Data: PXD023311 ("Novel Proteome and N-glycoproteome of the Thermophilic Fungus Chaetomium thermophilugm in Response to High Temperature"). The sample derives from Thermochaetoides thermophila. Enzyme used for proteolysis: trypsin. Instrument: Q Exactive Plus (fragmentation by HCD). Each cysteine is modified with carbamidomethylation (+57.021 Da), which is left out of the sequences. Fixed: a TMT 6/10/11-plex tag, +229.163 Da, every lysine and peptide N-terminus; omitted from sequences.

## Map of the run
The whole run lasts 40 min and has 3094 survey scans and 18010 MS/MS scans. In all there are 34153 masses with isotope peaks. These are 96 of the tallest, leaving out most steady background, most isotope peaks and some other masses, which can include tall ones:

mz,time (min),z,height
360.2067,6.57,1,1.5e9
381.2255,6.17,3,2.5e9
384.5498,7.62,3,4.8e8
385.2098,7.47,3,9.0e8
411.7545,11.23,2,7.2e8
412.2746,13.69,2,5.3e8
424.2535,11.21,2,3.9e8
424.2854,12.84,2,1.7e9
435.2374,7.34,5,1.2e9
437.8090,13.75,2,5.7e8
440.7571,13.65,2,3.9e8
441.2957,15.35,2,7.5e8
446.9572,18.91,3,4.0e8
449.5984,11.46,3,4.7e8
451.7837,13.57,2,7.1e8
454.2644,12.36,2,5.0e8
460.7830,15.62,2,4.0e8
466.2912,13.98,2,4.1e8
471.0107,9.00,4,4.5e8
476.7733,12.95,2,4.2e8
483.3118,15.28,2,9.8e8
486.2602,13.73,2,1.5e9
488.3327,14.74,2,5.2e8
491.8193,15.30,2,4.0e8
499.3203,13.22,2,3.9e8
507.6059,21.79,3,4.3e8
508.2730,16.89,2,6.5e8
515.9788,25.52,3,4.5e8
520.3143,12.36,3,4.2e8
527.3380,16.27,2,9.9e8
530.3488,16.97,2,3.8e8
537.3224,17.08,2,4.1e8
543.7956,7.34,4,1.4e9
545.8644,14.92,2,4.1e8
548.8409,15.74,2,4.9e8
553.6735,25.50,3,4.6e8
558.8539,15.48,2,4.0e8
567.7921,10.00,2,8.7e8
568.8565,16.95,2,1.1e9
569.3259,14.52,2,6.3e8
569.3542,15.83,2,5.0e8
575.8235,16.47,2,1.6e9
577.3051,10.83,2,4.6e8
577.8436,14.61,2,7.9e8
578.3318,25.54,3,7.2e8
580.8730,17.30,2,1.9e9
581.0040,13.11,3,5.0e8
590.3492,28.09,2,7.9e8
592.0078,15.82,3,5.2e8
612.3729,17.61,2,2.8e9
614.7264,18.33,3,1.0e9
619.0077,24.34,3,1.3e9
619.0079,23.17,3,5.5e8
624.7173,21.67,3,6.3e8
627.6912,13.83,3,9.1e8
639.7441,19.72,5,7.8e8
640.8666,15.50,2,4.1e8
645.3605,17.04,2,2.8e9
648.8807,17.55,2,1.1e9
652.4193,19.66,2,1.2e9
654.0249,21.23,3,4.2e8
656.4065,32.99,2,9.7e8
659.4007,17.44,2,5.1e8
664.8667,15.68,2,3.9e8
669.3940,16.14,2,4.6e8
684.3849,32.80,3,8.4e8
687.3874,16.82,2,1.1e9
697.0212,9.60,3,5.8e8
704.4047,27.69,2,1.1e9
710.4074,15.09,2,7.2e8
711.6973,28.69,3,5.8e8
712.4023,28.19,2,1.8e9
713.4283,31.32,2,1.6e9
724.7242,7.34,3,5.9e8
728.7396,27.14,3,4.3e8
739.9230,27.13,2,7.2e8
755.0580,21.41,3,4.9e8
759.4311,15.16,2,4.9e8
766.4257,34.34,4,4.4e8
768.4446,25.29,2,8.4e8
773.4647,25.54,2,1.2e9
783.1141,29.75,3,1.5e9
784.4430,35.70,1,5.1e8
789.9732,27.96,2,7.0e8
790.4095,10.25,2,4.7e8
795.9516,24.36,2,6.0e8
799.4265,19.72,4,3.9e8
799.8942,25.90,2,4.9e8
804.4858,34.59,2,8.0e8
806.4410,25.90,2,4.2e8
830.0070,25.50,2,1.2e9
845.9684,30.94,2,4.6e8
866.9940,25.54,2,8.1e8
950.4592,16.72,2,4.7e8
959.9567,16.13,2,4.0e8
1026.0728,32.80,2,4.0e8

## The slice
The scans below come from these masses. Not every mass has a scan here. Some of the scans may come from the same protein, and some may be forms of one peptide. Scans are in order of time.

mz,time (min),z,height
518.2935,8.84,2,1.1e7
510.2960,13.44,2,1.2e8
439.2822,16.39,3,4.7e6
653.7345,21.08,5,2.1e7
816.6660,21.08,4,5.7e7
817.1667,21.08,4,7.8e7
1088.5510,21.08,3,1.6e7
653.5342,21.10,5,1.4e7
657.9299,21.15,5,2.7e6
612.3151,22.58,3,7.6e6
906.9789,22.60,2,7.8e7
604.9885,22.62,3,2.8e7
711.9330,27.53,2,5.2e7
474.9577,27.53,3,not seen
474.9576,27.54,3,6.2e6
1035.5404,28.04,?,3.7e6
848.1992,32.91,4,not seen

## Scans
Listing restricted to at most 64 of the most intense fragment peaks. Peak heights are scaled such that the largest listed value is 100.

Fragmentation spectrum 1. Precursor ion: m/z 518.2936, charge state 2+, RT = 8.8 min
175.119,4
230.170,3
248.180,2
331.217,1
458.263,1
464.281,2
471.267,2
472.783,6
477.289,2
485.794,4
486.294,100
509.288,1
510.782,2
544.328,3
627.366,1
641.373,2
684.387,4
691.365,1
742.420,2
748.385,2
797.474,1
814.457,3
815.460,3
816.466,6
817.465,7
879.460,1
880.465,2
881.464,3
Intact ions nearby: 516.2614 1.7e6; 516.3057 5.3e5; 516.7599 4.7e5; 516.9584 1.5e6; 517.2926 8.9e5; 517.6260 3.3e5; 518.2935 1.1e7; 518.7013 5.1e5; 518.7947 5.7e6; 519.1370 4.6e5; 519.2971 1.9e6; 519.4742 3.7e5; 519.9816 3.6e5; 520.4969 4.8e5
Likeliest peptide: TAAAM[Oxidation]GIR (fairly high, 90%)
From: Acetyl-CoA hydrolase (CTHT_0015140, G0S1X1, Chaetomium thermophilum)
Fragment ions:
ion	m/z
y1	175.12
intact tag	230.17
b1	331.22
parent-64^2	486.29
parent-18^2	509.29
b4	544.33
b5-64	627.37
y7-64	641.37
b6-64	684.39
b5	691.37
b6	748.39
b7-64	797.47

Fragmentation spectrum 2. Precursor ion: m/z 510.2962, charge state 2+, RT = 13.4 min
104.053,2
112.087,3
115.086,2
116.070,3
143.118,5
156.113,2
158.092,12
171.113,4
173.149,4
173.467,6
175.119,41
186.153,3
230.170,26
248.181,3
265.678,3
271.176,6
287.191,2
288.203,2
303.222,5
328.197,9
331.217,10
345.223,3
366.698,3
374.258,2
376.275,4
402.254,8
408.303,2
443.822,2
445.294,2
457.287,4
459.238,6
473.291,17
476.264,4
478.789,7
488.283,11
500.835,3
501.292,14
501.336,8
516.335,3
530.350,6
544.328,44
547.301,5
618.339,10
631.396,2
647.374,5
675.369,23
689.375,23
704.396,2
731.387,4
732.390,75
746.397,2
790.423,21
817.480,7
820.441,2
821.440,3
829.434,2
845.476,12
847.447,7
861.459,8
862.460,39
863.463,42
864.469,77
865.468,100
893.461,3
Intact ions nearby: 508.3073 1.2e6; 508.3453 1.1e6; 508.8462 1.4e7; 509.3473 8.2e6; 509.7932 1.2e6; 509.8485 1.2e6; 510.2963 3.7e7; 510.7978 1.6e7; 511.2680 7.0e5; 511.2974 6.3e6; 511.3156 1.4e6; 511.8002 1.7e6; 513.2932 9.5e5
Compared with scan 1, this peptide measures about 15.99 Da lighter. The peaks in common include scan 1's b1, b4 and y1. Shifted by that mass: that scan's b5 to 675.37, b6 to 732.39.
Likeliest peptide: TAAAMGIR (high, 99%)
From: Acetyl-CoA hydrolase (CTHT_0015140, G0S1X1, Chaetomium thermophilum)
Fragment ions:
ion	m/z
imm(M)	104.05
imm(R-17)	112.09
internal-GI-28	143.12
y1-17	158.09
internal-GI	171.11
y1	175.12
intact tag	230.17
y2-17	271.18
y2	288.20
a1	303.22
y3-17	328.20
b1	331.22
y3	345.22
a2	374.26
b2	402.25
a3	445.29
y4-17	459.24
b3	473.29
y4	476.26
parent-18^2	501.29
a4	516.34
b4	544.33
y5	547.30
y6	618.34
a5	647.37
b5	675.37
y7	689.38
a6	704.40
b6	732.39
a7	817.48
b7	845.48

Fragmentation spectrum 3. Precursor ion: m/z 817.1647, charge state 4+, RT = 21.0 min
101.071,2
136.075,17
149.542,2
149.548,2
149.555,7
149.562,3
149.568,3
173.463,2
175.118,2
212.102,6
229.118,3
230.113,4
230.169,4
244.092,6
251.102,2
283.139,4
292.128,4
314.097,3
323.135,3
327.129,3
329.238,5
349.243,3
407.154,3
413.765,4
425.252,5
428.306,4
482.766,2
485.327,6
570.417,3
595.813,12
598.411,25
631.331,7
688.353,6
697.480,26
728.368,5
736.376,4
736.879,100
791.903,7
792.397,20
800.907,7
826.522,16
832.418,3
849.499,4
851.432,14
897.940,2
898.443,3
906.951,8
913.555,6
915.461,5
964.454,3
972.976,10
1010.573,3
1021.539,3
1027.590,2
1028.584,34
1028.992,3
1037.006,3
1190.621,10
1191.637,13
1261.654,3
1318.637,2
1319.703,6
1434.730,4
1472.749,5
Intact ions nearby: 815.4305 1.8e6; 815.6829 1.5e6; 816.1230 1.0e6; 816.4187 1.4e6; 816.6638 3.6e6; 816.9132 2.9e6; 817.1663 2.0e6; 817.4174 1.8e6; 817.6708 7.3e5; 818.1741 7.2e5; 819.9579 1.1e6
Likeliest peptide: VVGIVESDYQDQTQPNAPEDETSKR with an M+2 precursor (high, 99%)
From: Acetyl-CoA hydrolase (CTHT_0015140, G0S1X1, Chaetomium thermophilum)
Fragment ions:
ion	m/z
imm(Q)	101.07
imm(Y)	136.08
y1	175.12
internal-PN	212.10
internal-VE	229.12
internal-QT	230.11
intact tag	230.17
internal-QD	244.09
internal-PNA	283.14
internal-YQ	292.13
b1	329.24
internal-DYQ	407.15
y5^2	425.25
b2	428.31
y6^2	482.77
b3	485.33
a4	570.42
y8^2	595.81
b4	598.41
y9^2	631.33
y10^2	688.35
b5	697.48
y11-17^2	728.37
y11^2	736.88
y12-18^2	791.90
y12-17^2	792.40
y12^2	800.91
b6	826.52
y5	849.50
y13^2	851.43
y14-17^2	906.95
b7	913.56
y14^2	915.46
y15-17^2	964.45
y15^2	972.98
b8-18	1010.57
b8	1028.58
y16^2	1037.01
y8	1190.62
b9	1191.64
y9	1261.65
b10	1319.70
b11	1434.73
y11	1472.75

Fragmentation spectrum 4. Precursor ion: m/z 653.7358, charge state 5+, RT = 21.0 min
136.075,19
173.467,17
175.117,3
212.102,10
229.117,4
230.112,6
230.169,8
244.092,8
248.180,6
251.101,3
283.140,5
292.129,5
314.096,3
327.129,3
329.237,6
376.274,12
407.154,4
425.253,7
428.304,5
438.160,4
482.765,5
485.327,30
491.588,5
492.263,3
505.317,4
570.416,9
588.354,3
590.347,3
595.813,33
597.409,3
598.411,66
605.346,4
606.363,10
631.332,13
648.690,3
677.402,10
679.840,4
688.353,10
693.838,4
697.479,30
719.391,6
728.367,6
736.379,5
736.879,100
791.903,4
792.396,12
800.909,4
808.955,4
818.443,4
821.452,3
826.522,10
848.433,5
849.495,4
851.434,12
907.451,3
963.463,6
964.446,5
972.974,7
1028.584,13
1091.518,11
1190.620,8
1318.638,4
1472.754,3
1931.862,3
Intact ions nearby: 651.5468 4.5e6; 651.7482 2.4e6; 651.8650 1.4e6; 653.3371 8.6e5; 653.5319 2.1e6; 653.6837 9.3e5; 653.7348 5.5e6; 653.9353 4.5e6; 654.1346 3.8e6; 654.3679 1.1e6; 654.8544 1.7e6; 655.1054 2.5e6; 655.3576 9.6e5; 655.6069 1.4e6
Likeliest peptide: VVGIVESDYQDQTQPNAPEDETSKR with an M+1 precursor (high, 98%)
From: Acetyl-CoA hydrolase (CTHT_0015140, G0S1X1, Chaetomium thermophilum)
Fragment ions:
ion	m/z
imm(Y)	136.08
y1	175.12
internal-PN	212.10
internal-VE	229.12
internal-QT	230.11
intact tag	230.17
internal-QD	244.09
internal-PNA	283.14
internal-YQ	292.13
b1	329.24
internal-DYQ	407.15
y5^2	425.25
b2	428.30
y6^2	482.77
b3	485.33
y11^3	491.59
a4	570.42
y8^2	595.81
b4	598.41
y9^2	631.33
y10-17^2	679.84
y10^2	688.35
b5	697.48
y11-17^2	728.37
y11^2	736.88
y12-18^2	791.90
y12-17^2	792.40
y12^2	800.91
b6	826.52
y5	849.50
y13^2	851.43
y15^2	972.97
b8	1028.58
y8	1190.62
y11	1472.75

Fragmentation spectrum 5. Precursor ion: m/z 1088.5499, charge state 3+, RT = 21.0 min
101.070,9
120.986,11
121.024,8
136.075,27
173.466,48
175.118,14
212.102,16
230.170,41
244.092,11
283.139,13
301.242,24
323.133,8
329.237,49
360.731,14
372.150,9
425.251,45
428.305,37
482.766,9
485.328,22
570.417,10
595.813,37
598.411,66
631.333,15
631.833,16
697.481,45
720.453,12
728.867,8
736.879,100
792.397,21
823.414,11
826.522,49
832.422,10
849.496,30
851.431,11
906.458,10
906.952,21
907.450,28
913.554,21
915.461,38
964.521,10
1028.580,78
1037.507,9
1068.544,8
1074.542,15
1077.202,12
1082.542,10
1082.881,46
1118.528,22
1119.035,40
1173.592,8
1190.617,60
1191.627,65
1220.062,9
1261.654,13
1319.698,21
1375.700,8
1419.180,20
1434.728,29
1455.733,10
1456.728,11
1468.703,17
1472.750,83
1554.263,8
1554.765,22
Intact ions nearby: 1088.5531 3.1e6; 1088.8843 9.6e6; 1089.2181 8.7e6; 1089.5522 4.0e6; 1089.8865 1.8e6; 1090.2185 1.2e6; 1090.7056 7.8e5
Likeliest peptide: VVGIVESDYQDQTQPNAPEDETSKR (high, 99%)
From: Acetyl-CoA hydrolase (CTHT_0015140, G0S1X1, Chaetomium thermophilum)
Fragment ions:
ion	m/z
imm(Q)	101.07
imm(Y)	136.08
y1	175.12
internal-PN	212.10
intact tag	230.17
internal-QD	244.09
internal-PNA	283.14
a1	301.24
b1	329.24
y4^2	360.73
internal-QDQ	372.15
y5^2	425.25
b2	428.31
y6^2	482.77
b3	485.33
a4	570.42
y8^2	595.81
b4	598.41
y9^2	631.33
y9^2 isotope	631.83
b5	697.48
y4	720.45
y11^2	736.88
y12-17^2	792.40
b6	826.52
y5	849.50
y13^2	851.43
y14-18^2	906.46
y14-17^2	906.95
y14-17^2 isotope	907.45
b7	913.55
y14^2	915.46
y6	964.52
b8	1028.58
parent-18^3	1082.54
parent-17^3	1082.88
y17^2	1118.53
y17^2 isotope	1119.04
y8-17	1173.59
y8	1190.62
y8 isotope	1191.63
y9	1261.65
b10	1319.70
y10	1375.70
b11	1434.73
y11-17	1455.73
y11-17 isotope	1456.73
y11	1472.75

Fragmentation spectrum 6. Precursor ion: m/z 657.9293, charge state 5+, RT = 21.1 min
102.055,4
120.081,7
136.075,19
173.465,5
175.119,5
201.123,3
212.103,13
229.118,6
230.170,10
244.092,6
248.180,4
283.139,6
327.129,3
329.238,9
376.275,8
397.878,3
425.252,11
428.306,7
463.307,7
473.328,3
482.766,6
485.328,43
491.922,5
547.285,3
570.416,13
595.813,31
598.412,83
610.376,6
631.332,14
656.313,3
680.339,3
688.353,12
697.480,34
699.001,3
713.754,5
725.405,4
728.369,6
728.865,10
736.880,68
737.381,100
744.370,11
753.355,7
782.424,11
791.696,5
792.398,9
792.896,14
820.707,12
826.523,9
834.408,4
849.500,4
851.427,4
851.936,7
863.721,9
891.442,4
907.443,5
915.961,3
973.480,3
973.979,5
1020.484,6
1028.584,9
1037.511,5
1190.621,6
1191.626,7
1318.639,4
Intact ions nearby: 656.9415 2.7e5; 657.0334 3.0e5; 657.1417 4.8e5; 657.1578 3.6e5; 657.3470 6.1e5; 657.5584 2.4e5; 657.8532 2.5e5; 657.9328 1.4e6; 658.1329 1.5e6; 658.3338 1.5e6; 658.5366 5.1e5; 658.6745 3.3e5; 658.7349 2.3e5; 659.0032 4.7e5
Compared with scan 5, the neutral mass is about 21.98 Da heavier. Shared peaks include that scan's y5, y5^2, y6^2, y8, y8^2, y9^2, y11^2 and y13^2.
Likeliest peptide: VVGIVESDYQDQTQPNAPEDETSKR plus a sodium ion in place of a proton (+21.982 Da), site not determined (fairly high, 90%)
From: Acetyl-CoA hydrolase (CTHT_0015140, G0S1X1, Chaetomium thermophilum)
Fragment ions:
ion	m/z
imm(E)	102.06
imm(Y)	136.08
y1	175.12
internal-VE-28	201.12
internal-PN	212.10
internal-VE	229.12
intact tag	230.17
internal-PNA	283.14
b1	329.24
y5^2	425.25
b2	428.31
y6^2	482.77
b3	485.33
y7^2	547.29
a4	570.42
y8^2	595.81
b4	598.41
y9^2	631.33
y15^3	656.31
y10^2	688.35
b5	697.48
y16^3	699.00
y11-17^2	728.37
y11-17^2 isotope	728.87
y11^2	736.88
y11^2 isotope	737.38
y17^3	753.36
y18^3	791.70
y12-17^2	792.40
y12-17^2 isotope	792.90
y19^3	820.71
b6	826.52
y5	849.50
y13^2	851.43
y13^2 isotope	851.94
y20^3	863.72
b8	1028.58
y8	1190.62
y8 isotope	1191.63

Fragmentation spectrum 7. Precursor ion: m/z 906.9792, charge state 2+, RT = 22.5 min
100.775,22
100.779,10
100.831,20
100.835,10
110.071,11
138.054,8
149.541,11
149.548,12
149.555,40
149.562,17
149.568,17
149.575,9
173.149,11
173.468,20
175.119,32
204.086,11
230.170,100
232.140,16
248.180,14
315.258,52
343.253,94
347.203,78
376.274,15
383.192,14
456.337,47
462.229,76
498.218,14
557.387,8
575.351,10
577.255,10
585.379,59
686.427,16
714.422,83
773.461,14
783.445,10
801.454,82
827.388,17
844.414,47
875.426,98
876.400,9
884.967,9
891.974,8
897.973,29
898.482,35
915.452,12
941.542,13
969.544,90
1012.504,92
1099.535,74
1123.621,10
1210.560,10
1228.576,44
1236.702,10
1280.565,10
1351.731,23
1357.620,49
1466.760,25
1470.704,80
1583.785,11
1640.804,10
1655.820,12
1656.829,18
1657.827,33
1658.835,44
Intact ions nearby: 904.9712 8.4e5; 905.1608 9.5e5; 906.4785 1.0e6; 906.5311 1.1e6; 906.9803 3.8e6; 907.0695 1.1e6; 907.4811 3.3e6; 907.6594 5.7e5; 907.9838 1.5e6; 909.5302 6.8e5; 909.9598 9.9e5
Likeliest peptide: ILEESPAPGLDDATR (high, 99%)
From: Acetyl-CoA hydrolase (CTHT_0015140, G0S1X1, Chaetomium thermophilum)
Fragment ions:
ion	m/z
y1	175.12
intact tag	230.17
a1	315.26
b1	343.25
y3	347.20
internal-PGLD	383.19
b2	456.34
y4	462.23
internal-PGLDD	498.22
a3	557.39
y5	577.26
b3	585.38
a4	686.43
b4	714.42
a5	773.46
b5-18	783.45
b5	801.45
y8-17	827.39
y8	844.41
parent-18^2	897.97
parent-18^2 isotope	898.48
y9	915.45
a7	941.54
b7	969.54
y10	1012.50
y11	1099.54
b9	1123.62
y12-18	1210.56
y12	1228.58
b10	1236.70
b11	1351.73
y13	1357.62
b12	1466.76
y14	1470.70

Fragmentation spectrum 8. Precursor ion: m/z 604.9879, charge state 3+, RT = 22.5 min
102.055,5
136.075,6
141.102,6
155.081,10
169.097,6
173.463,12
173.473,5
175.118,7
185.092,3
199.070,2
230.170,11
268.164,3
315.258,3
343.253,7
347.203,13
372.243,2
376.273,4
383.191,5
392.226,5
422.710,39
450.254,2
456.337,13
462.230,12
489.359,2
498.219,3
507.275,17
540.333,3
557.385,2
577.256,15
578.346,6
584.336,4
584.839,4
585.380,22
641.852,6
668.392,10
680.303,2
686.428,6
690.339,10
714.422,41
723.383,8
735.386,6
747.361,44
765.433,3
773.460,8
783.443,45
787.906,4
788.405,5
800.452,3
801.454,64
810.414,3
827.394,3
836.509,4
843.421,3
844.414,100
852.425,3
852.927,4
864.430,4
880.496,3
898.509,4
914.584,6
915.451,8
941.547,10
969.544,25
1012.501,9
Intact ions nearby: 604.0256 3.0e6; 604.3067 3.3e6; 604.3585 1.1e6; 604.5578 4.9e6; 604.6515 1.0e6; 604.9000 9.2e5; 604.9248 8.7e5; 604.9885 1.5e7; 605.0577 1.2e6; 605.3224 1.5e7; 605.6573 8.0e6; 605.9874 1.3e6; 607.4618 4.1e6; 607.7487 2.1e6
Same neutral mass as scan 7, at another charge and at about the same time. Recurring here: scan 7's b7, y1, y3, y4, y5, y8, y9 and y10.
Likeliest peptide: ILEESPAPGLDDATR (high, 99%)
From: Acetyl-CoA hydrolase (CTHT_0015140, G0S1X1, Chaetomium thermophilum)
Fragment ions:
ion	m/z
imm(E)	102.06
internal-PA-28	141.10
internal-PG	155.08
internal-PA	169.10
y1	175.12
internal-SP	185.09
intact tag	230.17
internal-PGL	268.16
a1	315.26
b1	343.25
y3	347.20
internal-PGLD	383.19
y8^2	422.71
b2	456.34
y4	462.23
internal-PGLDD	498.22
a3	557.39
y5	577.26
b3	585.38
a4	686.43
y6	690.34
b4	714.42
y7	747.36
a5	773.46
b5-18	783.44
b5	801.45
y8-17	827.39
y8	844.41
b6-18	880.50
b6	898.51
y9	915.45
a7	941.55
b7	969.54
y10	1012.50

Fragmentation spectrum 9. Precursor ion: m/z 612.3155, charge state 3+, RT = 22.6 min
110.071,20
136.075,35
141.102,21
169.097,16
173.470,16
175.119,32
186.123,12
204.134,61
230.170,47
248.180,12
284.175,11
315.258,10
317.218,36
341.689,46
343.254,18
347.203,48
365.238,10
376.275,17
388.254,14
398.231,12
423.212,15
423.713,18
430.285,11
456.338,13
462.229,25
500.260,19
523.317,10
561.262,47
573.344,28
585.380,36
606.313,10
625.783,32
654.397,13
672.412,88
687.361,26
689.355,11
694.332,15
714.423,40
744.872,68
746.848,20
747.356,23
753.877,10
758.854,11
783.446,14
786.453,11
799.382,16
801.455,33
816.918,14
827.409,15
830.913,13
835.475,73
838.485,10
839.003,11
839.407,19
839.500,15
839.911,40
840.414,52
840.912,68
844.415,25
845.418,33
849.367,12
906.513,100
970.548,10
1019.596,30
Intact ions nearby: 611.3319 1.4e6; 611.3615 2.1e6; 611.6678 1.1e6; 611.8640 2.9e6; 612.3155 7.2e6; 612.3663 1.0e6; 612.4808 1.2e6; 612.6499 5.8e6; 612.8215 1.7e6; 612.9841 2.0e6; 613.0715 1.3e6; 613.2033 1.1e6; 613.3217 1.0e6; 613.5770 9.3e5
Likeliest peptide: not identified

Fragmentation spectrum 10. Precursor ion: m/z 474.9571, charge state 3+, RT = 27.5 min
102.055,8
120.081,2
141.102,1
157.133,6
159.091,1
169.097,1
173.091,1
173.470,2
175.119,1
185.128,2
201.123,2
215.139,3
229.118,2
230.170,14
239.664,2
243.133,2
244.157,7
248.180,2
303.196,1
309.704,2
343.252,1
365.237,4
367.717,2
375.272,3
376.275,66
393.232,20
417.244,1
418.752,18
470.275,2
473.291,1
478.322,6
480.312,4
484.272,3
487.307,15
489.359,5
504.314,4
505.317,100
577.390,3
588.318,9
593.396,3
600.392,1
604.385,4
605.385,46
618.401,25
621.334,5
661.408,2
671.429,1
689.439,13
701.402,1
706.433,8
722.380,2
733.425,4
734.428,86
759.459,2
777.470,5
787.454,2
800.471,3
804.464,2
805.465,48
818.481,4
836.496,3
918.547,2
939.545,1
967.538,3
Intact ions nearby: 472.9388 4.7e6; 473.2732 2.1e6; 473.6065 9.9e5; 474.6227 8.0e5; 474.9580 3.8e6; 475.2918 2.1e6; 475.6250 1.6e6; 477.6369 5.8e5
Likeliest peptide: YIVEALEK (high, 99%)
From: Presequence protease, mitochondrial (CTHT_0066280, G0SGG8, Chaetomium thermophilum)
Fragment ions:
ion	m/z
imm(E)	102.06
internal-AL-28	157.13
internal-AL	185.13
internal-VE-28	201.12
internal-LE-28	215.14
internal-VE	229.12
intact tag	230.17
internal-LE	243.13
y2-18^2	244.16
y3^2	309.70
a1	365.24
y1	376.28
b1	393.23
a2	478.32
y2-18	487.31
y2	505.32
a3	577.39
y3-18	600.39
b3	605.39
y3	618.40
y4-18	671.43
y4	689.44
a4	706.43
b4	734.43
a5	777.47
b5-18	787.45
y5-18	800.47
b5	805.47
y5	818.48
b6	918.55

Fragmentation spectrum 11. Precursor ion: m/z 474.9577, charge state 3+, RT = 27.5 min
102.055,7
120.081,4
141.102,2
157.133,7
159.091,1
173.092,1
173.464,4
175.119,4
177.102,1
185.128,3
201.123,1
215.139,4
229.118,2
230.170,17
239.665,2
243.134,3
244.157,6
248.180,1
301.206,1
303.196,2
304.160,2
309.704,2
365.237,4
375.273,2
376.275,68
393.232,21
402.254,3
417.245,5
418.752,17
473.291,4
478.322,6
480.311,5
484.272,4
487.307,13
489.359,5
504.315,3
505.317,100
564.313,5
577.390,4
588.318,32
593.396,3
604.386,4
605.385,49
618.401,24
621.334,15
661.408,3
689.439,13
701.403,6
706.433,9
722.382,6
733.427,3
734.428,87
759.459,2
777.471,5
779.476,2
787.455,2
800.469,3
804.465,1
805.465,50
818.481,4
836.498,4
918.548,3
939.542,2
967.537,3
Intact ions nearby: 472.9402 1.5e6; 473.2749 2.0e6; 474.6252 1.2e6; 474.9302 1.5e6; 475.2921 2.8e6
The same precursor as scan 10 and at about the same time. Shared peaks include scan 10's b5, b6, y1, y2, y3, y3^2, y4 and y5.
Likeliest peptide: YIVEALEK (high, 99%)
From: Presequence protease, mitochondrial (CTHT_0066280, G0SGG8, Chaetomium thermophilum)
Fragment ions:
ion	m/z
imm(E)	102.06
internal-AL-28	157.13
internal-AL	185.13
internal-VE-28	201.12
internal-LE-28	215.14
internal-VE	229.12
intact tag	230.17
internal-LE	243.13
y2-18^2	244.16
y3^2	309.70
a1	365.24
y1	376.28
b1	393.23
a2	478.32
y2-18	487.31
y2	505.32
a3	577.39
b3	605.39
y3	618.40
y4	689.44
a4	706.43
b4	734.43
a5	777.47
b5-18	787.46
y5-18	800.47
b5	805.47
y5	818.48
b6	918.55

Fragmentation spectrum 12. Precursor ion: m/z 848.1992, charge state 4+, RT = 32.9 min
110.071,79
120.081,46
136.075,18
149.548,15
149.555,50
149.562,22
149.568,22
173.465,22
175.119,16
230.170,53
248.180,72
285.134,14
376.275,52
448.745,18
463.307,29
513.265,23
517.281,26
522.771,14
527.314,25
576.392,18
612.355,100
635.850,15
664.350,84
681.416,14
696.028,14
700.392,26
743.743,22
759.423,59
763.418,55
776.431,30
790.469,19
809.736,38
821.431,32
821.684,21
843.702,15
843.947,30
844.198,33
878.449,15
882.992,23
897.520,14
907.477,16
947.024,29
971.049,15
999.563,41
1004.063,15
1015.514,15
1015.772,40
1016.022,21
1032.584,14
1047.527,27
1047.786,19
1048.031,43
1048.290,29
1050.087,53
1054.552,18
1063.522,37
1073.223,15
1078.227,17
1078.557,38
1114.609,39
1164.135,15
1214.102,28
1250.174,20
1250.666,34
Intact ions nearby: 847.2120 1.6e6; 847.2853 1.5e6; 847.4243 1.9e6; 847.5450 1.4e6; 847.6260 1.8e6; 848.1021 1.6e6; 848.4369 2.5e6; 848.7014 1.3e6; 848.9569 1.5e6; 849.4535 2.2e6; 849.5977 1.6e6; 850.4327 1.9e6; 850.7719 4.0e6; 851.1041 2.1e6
Likeliest peptide: SEAFVQGDVETGFVDKWRDELFK (fairly high, 90%)
From: Acetyl-CoA hydrolase (CTHT_0015140, G0S1X1, Chaetomium thermophilum)
Fragment ions:
ion	m/z
imm(F)	120.08
intact tag	230.17
y1	376.28
b3	517.28
y8^3	527.31
b4	664.35
y13^3	700.39
b5	763.42
y15^3	776.43
y8^2	790.47
parent-18^4	843.70
parent-17^4	843.95
parent-17^4 isotope	844.20
y10^2	897.52
y11^2	971.05
y12^2	999.56
y13^2	1050.09
b8	1063.52
y14^2	1114.61
y15^2	1164.14
y17^2	1250.17
y17^2 isotope	1250.67

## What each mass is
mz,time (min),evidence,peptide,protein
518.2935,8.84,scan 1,TAAAM[Oxidation]GIR,Acetyl-CoA hydrolase (G0S1X1)
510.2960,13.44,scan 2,TAAAMGIR,Acetyl-CoA hydrolase (G0S1X1)
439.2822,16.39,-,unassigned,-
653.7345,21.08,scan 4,VVGIVESDYQDQTQPNAPEDETSKR with an M+1 precursor,Acetyl-CoA hydrolase (G0S1X1)
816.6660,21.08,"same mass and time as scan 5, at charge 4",VVGIVESDYQDQTQPNAPEDETSKR,Acetyl-CoA hydrolase (G0S1X1)
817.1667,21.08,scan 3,VVGIVESDYQDQTQPNAPEDETSKR with an M+2 precursor,Acetyl-CoA hydrolase (G0S1X1)
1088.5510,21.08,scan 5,VVGIVESDYQDQTQPNAPEDETSKR,Acetyl-CoA hydrolase (G0S1X1)
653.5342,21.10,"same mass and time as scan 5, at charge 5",VVGIVESDYQDQTQPNAPEDETSKR,Acetyl-CoA hydrolase (G0S1X1)
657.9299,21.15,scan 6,VVGIVESDYQDQTQPNAPEDETSKR with a sodium ion in place of a proton (+21.982 Da); the site is not settled,Acetyl-CoA hydrolase (G0S1X1)
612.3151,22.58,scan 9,unassigned,-
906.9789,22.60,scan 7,ILEESPAPGLDDATR,Acetyl-CoA hydrolase (G0S1X1)
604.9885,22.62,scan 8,ILEESPAPGLDDATR,Acetyl-CoA hydrolase (G0S1X1)
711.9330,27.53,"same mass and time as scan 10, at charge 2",YIVEALEK,"Presequence protease, mitochondrial (G0SGG8)"
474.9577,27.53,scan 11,YIVEALEK,"Presequence protease, mitochondrial (G0SGG8)"
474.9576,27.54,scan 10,YIVEALEK,"Presequence protease, mitochondrial (G0SGG8)"
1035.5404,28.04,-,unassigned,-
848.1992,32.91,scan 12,SEAFVQGDVETGFVDKWRDELFK,Acetyl-CoA hydrolase (G0S1X1)

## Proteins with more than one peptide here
- Scans 1, 2, 3, 4, 5, 6, 7, 8 and 12: 4 peptides of Acetyl-CoA hydrolase (CTHT_0015140, G0S1X1, Chaetomium thermophilum). These scans cover residues 227-251, 712-719, 930-944 and 1129-1151 of its 1587 residues.